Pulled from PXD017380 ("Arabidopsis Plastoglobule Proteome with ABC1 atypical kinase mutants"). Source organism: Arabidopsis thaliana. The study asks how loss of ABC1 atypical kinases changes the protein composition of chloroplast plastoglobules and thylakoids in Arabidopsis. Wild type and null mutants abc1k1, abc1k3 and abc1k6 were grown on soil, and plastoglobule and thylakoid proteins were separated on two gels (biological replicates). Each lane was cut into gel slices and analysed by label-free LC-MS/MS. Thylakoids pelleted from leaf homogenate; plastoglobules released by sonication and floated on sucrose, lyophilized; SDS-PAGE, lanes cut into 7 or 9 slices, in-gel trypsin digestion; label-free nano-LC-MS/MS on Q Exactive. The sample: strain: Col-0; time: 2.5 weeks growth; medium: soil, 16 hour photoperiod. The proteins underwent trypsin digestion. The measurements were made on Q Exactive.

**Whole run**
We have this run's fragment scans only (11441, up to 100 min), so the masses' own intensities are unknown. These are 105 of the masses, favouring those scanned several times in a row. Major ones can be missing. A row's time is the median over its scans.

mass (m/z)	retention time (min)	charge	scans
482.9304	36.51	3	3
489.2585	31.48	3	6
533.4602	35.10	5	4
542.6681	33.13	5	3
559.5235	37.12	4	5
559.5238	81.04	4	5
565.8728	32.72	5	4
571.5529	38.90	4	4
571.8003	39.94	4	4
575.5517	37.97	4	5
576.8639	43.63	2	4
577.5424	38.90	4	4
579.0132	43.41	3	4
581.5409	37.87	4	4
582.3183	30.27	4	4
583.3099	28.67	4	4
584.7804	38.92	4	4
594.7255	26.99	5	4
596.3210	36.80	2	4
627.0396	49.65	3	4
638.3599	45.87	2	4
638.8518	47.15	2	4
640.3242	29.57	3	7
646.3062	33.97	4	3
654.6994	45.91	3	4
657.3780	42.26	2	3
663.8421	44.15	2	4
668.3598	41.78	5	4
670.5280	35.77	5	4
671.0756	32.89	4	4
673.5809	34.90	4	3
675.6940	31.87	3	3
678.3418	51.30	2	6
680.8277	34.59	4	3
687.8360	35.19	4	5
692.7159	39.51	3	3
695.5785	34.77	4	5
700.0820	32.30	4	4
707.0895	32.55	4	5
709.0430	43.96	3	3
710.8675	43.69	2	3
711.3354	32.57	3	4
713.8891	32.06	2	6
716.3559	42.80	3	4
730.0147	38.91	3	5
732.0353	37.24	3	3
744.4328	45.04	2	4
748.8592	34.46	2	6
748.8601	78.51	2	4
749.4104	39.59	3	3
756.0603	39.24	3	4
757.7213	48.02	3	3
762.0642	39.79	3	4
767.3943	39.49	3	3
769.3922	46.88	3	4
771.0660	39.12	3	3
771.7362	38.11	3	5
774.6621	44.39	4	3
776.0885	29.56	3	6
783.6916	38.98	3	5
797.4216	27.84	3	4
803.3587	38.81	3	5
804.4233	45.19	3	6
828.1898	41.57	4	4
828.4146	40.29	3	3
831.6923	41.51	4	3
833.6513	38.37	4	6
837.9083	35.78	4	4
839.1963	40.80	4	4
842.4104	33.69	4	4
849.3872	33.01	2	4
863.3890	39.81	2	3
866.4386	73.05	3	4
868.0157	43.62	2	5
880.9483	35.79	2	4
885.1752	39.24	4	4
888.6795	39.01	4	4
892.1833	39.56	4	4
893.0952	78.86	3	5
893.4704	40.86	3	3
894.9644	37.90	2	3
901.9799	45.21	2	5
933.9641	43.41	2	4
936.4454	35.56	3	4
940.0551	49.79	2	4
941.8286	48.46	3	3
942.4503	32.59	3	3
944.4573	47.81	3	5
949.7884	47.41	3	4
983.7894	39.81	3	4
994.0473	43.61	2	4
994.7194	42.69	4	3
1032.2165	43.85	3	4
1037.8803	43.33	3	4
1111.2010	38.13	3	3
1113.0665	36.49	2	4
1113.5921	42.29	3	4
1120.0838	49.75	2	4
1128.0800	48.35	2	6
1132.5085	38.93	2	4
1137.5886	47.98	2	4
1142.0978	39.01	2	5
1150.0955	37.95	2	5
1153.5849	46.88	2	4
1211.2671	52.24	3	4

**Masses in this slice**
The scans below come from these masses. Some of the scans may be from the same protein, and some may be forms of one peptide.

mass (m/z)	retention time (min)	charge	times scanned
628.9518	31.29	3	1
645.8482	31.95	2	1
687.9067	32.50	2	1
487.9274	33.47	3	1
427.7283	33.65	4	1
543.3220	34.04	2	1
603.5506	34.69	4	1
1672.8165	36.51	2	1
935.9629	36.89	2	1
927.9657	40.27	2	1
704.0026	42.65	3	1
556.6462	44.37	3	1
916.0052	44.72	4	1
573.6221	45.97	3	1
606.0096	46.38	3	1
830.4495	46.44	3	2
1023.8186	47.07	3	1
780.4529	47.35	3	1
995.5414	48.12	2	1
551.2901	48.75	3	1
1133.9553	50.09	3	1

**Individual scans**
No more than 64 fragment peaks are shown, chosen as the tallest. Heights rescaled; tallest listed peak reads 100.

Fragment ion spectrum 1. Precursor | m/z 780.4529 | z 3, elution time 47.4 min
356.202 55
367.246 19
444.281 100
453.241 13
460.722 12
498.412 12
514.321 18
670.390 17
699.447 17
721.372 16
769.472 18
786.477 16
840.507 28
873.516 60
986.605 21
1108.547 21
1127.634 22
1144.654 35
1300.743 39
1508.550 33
Possible identities:
1. AAAAAAPVAVFVGVASISSAALPLSK (confidence 90%)
From: Inorganic phosphate transporter 2-1, chloroplastic (PHT2-1, Q38954)
Fragment annotation: y4 (444.281); y7 +AAL (699.447); y8 +S (786.477); y9 +S (873.516); y10 +I (986.605); y12 +AS (1144.654); y14 +GV (1300.743); b5 (356.202); y12-NH3 (1127.634)

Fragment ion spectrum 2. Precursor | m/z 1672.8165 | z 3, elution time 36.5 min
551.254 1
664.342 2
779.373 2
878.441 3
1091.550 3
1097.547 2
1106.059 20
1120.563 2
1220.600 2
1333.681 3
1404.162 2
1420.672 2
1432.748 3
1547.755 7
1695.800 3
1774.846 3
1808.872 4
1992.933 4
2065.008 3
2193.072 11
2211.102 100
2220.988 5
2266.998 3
Possible identities: no reliable match

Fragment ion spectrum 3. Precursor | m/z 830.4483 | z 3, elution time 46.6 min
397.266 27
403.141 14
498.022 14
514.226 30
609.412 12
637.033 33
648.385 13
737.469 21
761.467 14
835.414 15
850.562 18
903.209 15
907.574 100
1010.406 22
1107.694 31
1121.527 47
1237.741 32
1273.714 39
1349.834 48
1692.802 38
Possible identities:
1. GPNDQLC[Carbamidomethyl]NQLLESIGLQIVHLK (confidence 90%)
From: Protein Ycf2 (ycf2-A, P56786)
Fragment annotation: y3 +HLK (397.266); y5 +IV (609.412); y6 +Q (737.469); y7 +L (850.562); y8 +G (907.574); y10 +SI (1107.694); y12 +LE (1349.834); b9-NH3 (1010.406); internal C[Carbamidomethyl]NQ (403.141)

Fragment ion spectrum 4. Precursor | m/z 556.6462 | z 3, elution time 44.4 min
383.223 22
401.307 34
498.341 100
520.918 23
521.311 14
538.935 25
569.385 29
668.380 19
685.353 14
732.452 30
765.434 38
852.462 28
Possible identities:
1. FLINGGTISPFLFNK (confidence 90%)
From: Protein Ycf2 (ycf2-A, P56786)
Fragment annotation: y4 (521.311); y5 +F (668.380); y6 +P (765.434); y6++ (383.223); y7 +S (852.462)

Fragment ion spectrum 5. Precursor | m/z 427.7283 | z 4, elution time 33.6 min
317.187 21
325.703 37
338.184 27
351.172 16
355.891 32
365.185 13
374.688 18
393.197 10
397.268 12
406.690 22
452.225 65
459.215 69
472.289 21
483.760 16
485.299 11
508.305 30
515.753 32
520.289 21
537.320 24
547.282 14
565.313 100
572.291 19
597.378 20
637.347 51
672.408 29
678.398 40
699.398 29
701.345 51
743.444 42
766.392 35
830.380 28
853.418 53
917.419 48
Possible identities:
1. SLHNLLLSEEM[Oxidation]IHR (confidence 99%)
From: Protein Ycf2 (ycf2-A, P56786)
Fragment annotation: y4 (572.291); y5 +E (701.345); y5++ (351.172); y6 +E (830.380); y7 +S (917.419); y7++ (459.215); y8++ +L (515.753); b3 +SLH (338.184); b4 +N (452.225); b5 +L (565.313); b6 +L (678.398); y4-CH4SO (508.305); y5-CH4SO (637.347); y6-CH4SO (766.392); y6-H2O++ (406.690); y7-CH4SO (853.418); a5 (537.320)

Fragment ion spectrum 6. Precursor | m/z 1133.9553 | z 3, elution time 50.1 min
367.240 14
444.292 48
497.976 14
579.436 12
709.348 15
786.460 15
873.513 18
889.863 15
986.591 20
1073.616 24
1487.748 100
Relative to scan 1, this peptide measures about 1060.51 Da heavier. Shared peaks include scan 1's y8, y9 and y10.
Possible identities:
1. FVYSAPNPGQAAAAAAPVAVFVGVASISSAALPLSK (confidence 60%)
From: Inorganic phosphate transporter 2-1, chloroplastic (PHT2-1, Q38954), if the peptide is right
Fragment annotation: y8 (786.460); y9 +S (873.513); y10 +I (986.591); y11 +S (1073.616); b16 (1487.748)

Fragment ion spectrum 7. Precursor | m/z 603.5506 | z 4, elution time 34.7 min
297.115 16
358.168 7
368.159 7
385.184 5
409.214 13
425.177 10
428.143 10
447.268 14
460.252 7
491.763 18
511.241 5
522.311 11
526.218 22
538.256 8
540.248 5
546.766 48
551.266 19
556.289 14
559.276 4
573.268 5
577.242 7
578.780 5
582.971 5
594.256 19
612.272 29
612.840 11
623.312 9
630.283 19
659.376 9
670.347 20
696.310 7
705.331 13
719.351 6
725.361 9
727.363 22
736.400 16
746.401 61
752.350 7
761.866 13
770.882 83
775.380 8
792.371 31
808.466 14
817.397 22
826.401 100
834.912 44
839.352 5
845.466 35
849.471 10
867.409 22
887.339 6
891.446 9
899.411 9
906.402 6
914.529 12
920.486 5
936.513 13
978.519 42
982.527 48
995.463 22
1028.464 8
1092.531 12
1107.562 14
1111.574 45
Possible identities:
1. QQGAGSTIQSNDIEHVSHLFSR (confidence 99%)
From: Protein Ycf2 (ycf2-A, P56786)
Fragment annotation: y3 +FSR (409.214); y4 +L (522.311); y6 +SH (746.401); y7 +V (845.466); y8 +H (982.527); y8++ (491.763); y9 +E (1111.574); y9++ (556.289); y10++ +I (612.840); y11++ +D (670.347); y12++ +N (727.363); y13++ +S (770.882); y14++ +Q (834.912); y15++ +I (891.446); b4 (385.184); b7 +GST (630.283); y13-H2O++ (761.866); y14-NH3++ (826.401); b3-NH3 (297.115); b4-NH3 (368.159); b5-NH3 (425.177); b7-H2O (612.272); b8-H2O (725.361)

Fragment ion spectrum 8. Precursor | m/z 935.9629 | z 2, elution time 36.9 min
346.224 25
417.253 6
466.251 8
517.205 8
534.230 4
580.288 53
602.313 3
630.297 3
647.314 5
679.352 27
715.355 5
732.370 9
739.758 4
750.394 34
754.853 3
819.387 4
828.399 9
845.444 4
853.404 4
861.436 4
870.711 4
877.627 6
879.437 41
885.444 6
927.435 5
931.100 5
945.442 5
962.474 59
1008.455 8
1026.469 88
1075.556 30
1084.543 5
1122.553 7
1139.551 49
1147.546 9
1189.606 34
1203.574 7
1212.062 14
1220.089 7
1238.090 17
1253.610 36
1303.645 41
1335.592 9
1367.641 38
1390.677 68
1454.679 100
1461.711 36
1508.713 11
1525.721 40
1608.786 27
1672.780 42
Possible identities:
1. VVFASNNIM[Oxidation]EAVNQYR (confidence 99%)
From: Protein Ycf2 (ycf2-A, P56786)
Fragment annotation: y4 (580.288); y5 +V (679.352); y6 +A (750.394); y7 +E (879.437); y8 +M[Oxidation] (1026.469); y9 +I (1139.551); y10 +N (1253.610); y11 +N (1367.641); y12 +S (1454.679); y13 +A (1525.721); y14 +F (1672.780); b4 (417.253); b7 +SNN (732.370); b8 +I (845.444); y7-H2O (861.436); y8-CH4SO (962.474); y8-H2O (1008.455); y9-CH4SO (1075.556); y10-CH4SO (1189.606); y11-CH4SO (1303.645); y12-CH4SO (1390.677); y13-CH4SO (1461.711); y13-NH3++ (754.853); y14-CH4SO (1608.786); b7-NH3 (715.355); precursor-NH3++ (927.435)

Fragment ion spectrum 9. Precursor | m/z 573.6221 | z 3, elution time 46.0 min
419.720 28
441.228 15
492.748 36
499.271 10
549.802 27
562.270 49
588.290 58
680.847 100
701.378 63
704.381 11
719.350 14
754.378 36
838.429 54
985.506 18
Possible identities:
1. NPFFDLFHLFHER (confidence 99%)
From: Protein Ycf2 (ycf2-A, P56786)
Fragment annotation: y3 +HER (441.228); y4 +F (588.290); y5 +L (701.378); y6 +H (838.429); y6++ (419.720); y7 +F (985.506); y8++ +L (549.802); y10++ +FD (680.847); y11++ +F (754.378)

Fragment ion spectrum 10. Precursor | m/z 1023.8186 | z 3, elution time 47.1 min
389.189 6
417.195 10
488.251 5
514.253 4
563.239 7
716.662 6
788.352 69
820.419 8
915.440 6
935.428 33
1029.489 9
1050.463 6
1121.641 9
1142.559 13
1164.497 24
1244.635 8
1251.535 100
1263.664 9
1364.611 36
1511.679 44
Possible identities:
1. DTISPSSIESQVSNIFISNDFPQSGDER (confidence 90%)
From: Protein Ycf2 (ycf2-A, P56786)
Fragment annotation: y5 (563.239); y7 +PQ (788.352); y8 +F (935.428); y9 +D (1050.463); y10 +N (1164.497); y11 +S (1251.535); y12 +I (1364.611); y13 +F (1511.679); b4 (417.195); b5 +P (514.253)

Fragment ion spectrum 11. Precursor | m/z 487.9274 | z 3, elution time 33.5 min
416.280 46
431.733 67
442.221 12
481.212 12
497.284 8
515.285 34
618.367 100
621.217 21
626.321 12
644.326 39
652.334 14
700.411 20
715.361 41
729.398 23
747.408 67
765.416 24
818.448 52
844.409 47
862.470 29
Possible identities:
1. TKGEVEAEMAGVLK (confidence 90%)
From: Acetyl-coenzyme A carboxylase carboxyl transferase subunit alpha, chloroplastic (CAC3, Q9LD43)
Fragment annotation: y6 (618.367); y7 +E (747.408); y8 +A (818.448); b5 (515.285); b6 +E (644.326); b7 +A (715.361); b8 +E (844.409); y7-H2O (729.398); b6-H2O (626.321)

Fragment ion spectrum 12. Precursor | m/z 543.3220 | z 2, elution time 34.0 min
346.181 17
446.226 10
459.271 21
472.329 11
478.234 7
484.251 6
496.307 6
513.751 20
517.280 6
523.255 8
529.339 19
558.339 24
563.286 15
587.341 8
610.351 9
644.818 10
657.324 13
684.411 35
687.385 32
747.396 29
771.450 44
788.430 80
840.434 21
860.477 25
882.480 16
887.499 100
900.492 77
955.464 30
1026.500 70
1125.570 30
Possible identities:
1. VVVTEVLGGGR (confidence 99%)
From: Ribonuclease TUDOR 1 (TSN1, Q8VZG7) (or a close relative)
Fragment annotation: y4 (346.181); y5 +L (459.271); y6 +V (558.339); y7 +E (687.385); y8 +T (788.430); y9 +V (887.499)

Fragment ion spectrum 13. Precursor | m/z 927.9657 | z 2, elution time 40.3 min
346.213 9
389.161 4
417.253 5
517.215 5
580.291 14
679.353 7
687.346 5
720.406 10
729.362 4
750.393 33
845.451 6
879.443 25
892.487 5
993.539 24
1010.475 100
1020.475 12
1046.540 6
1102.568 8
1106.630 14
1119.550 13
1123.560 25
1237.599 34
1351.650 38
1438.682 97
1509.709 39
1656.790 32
Relative to scan 8, the neutral mass is about 15.99 Da lighter. Shared peaks include that scan's b4, b8, y4, y5, y6 and y7. Shifted by that mass: that scan's y8 to 1010.475, y9 to 1123.560, y10 to 1237.599, y11 to 1351.650, y12 to 1438.682.
Possible identities:
1. VVFASNNIMEAVNQYR (confidence 99%)
From: Protein Ycf2 (ycf2-A, P56786)
Fragment annotation: y4 (580.291); y5 +V (679.353); y6 +A (750.393); y7 +E (879.443); y8 +M (1010.475); y9 +I (1123.560); y10 +N (1237.599); y11 +N (1351.650); y12 +S (1438.682); y13 +A (1509.709); y14 +F (1656.790); b3 +VVF (346.213); b4 +A (417.253); b8 (845.451)

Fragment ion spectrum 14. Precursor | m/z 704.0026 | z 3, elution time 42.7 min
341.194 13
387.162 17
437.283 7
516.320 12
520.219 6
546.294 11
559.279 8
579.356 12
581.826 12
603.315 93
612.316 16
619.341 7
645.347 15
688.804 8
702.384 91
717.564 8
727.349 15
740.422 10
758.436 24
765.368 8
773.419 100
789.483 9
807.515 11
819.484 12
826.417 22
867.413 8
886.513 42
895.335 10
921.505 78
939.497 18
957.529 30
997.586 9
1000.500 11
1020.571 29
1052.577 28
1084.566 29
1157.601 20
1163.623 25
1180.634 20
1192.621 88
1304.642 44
Possible identities:
1. SEIDDEYTEAAIAVGLEER (confidence 90%)
From: Acetyl-coenzyme A carboxylase carboxyl transferase subunit alpha, chloroplastic (CAC3, Q9LD43)
Fragment annotation: y4 (546.294); y5 +G (603.315); y6 +V (702.384); y7 +A (773.419); y8 +I (886.513); y9 +A (957.529)

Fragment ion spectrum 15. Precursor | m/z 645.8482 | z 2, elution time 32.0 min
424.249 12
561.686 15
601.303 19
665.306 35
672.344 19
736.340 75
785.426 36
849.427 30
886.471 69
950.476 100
Possible identities:
1. LGAVTIATNM[Oxidation]AGR (confidence 90%)
From: Protein translocase subunit SECA1, chloroplastic (SECA1, Q9SYI0)
Fragment annotation: y6 (665.306); y7 +A (736.340); y8 +I (849.427); y9 +T (950.476); y6-CH4SO (601.303); y7-CH4SO (672.344); y8-CH4SO (785.426); y9-CH4SO (886.471); b5-H2O (424.249)

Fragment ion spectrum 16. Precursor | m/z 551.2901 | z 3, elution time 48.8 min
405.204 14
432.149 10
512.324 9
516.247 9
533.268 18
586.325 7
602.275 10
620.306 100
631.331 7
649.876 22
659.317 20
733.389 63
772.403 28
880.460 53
Possible identities:
1. WFDPLIFLSQTER (confidence 99%)
From: Protein Ycf2 (ycf2-A, P56786)
Fragment annotation: y3 +TER (405.204); y4 +Q (533.268); y5 +S (620.306); y6 +L (733.389); y7 +F (880.460); b5 (659.317); b6 +I (772.403); y4-NH3 (516.247)

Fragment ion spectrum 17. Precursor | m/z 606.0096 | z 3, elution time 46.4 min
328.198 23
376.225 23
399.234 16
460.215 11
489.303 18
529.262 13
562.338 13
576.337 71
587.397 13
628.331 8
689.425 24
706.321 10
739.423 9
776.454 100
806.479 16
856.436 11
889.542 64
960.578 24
Possible identities:
1. DLVALTNEALSISITQK (confidence 90%)
From: Protein Ycf2 (ycf2-A, P56786)
Fragment annotation: y3 +TQK (376.225); y4 +I (489.303); y5 +S (576.337); y6 +I (689.425); y7 +S (776.454); y8 +L (889.542); y9 +A (960.578); b8 (856.436)

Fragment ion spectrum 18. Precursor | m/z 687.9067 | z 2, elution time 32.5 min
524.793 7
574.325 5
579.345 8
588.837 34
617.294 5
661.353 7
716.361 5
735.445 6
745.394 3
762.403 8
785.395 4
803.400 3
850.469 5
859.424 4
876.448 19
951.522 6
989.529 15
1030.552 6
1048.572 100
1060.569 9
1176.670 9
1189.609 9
Possible identities:
1. VVKPTDGVFVSVK (confidence 99%)
From: Protein translocase subunit SECA1, chloroplastic (SECA1, Q9SYI0)
Fragment annotation: y7 (735.445); y8 +D (850.469); y9 +T (951.522); y10 +P (1048.572); y10++ (524.793); y11 +K (1176.670); y11++ (588.837); y10-H2O (1030.552); internal PTDGVF (617.294)
Apparently also in the isolation window: IAEALNTSGLQEK (2+), giving y5 (574.325); y6 (661.353); y7 (762.403); y8 (876.448); y9 (989.529); y10 (1060.569); y11 (1189.609)

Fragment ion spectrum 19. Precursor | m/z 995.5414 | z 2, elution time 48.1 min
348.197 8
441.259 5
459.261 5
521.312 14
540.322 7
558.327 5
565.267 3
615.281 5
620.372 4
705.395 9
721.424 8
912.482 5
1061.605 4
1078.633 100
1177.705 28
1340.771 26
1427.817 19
Possible identities:
1. YLATNSYVPFITVFLNK (confidence 99%)
From: Protein Ycf2 (ycf2-A, P56786)
Fragment annotation: y4 (521.312); y5 +V (620.372); y6 +T (721.424); y9 +PFI (1078.633); y10 +V (1177.705); y11 +Y (1340.771); y12 +S (1427.817); b3 +YLA (348.197); y9-NH3 (1061.605); y12-H2O++ (705.395); internal PFIT (459.261)

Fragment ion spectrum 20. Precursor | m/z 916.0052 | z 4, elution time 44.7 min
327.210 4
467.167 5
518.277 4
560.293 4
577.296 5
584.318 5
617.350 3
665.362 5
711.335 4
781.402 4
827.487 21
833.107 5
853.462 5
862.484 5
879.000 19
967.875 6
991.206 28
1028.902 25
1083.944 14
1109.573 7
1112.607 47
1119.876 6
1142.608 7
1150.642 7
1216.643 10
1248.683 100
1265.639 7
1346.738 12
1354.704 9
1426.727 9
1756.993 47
Possible identities:
1. GGVLSYLAEFKPLGDTQKPVTLDFEKPLVELEK (confidence 90%)
From: Acetyl-coenzyme A carboxylase carboxyl transferase subunit alpha, chloroplastic (CAC3, Q9LD43)
Fragment annotation: y4 (518.277); y5 +V (617.350); y7 +PL (827.487); y11 (1346.738); y15 (1756.993); y15++ (879.000); y22++ (1248.683); y26+++ (991.206); y27+++ +L (1028.902); b6 (577.296); y11-NH3++ (665.362)

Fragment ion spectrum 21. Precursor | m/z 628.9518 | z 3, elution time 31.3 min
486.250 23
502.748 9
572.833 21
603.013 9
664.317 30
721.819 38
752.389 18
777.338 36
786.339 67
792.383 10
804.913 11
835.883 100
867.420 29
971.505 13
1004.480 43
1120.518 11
Possible identities:
1. DVVEDGEHHDTFTEVR (confidence 90%)
From: Spatacsin carboxy-terminus protein (At4g39420, F4JW20)
Fragment annotation: y6 (752.389); y7 +D (867.420); y8 +H (1004.480); y8++ (502.748); y11++ +GEH (664.317); y12++ +D (721.819); y13++ +E (786.339); y14++ +V (835.883); y13-H2O++ (777.338)

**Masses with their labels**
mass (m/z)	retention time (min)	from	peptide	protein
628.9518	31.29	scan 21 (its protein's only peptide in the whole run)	DVVEDGEHHDTFTEVR	Spatacsin carboxy-terminus protein (F4JW20) (rests on one peptide)
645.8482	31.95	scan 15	LGAVTIATNM[Oxidation]AGR	SECA1
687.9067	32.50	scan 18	VVKPTDGVFVSVK	SECA1
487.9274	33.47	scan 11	TKGEVEAEMAGVLK	CAC3
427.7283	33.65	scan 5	SLHNLLLSEEM[Oxidation]IHR	ycf2-A
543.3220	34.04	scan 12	VVVTEVLGGGR	TSN1 (or a close relative)
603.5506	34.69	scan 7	QQGAGSTIQSNDIEHVSHLFSR	ycf2-A
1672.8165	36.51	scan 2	unlabelled	-
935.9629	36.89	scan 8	VVFASNNIM[Oxidation]EAVNQYR	ycf2-A
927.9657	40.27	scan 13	VVFASNNIMEAVNQYR	ycf2-A
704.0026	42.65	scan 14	SEIDDEYTEAAIAVGLEER	CAC3
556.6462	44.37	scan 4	FLINGGTISPFLFNK	ycf2-A
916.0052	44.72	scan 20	GGVLSYLAEFKPLGDTQKPVTLDFEKPLVELEK	CAC3
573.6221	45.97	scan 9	NPFFDLFHLFHER	ycf2-A
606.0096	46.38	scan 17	DLVALTNEALSISITQK	ycf2-A
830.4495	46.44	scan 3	GPNDQLC[Carbamidomethyl]NQLLESIGLQIVHLK	ycf2-A
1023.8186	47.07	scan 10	DTISPSSIESQVSNIFISNDFPQSGDER	ycf2-A
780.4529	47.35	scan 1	AAAAAAPVAVFVGVASISSAALPLSK	PHT2-1
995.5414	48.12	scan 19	YLATNSYVPFITVFLNK	ycf2-A
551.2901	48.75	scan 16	WFDPLIFLSQTER	ycf2-A
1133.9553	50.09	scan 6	FVYSAPNPGQAAAAAAPVAVFVGVASISSAALPLSK (uncertain)	PHT2-1, if the peptide is right

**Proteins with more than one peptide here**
- Scans 3, 4, 5, 7, 8, 9, 10, 13, 16, 17 and 19: 10 peptides of Protein Ycf2 (ycf2-A, P56786). These scans cover residues 285-306, 587-599, 703-718, 791-803, 921-942, 960-974, 1097-1124, 1318-1331, 1660-1676 and 1858-1874 of its 2294 residues.
- Scans 11, 14 and 20: 3 peptides of Acetyl-coenzyme A carboxylase carboxyl transferase subunit alpha, chloroplastic (CAC3, Q9LD43). These scans cover residues 77-109, 472-490 and 608-621 of its 769 residues.
- Scans 15 and 18: 2 peptides of Protein translocase subunit SECA1, chloroplastic (SECA1, Q9SYI0). These scans cover residues 554-566 and 592-604 of its 1022 residues.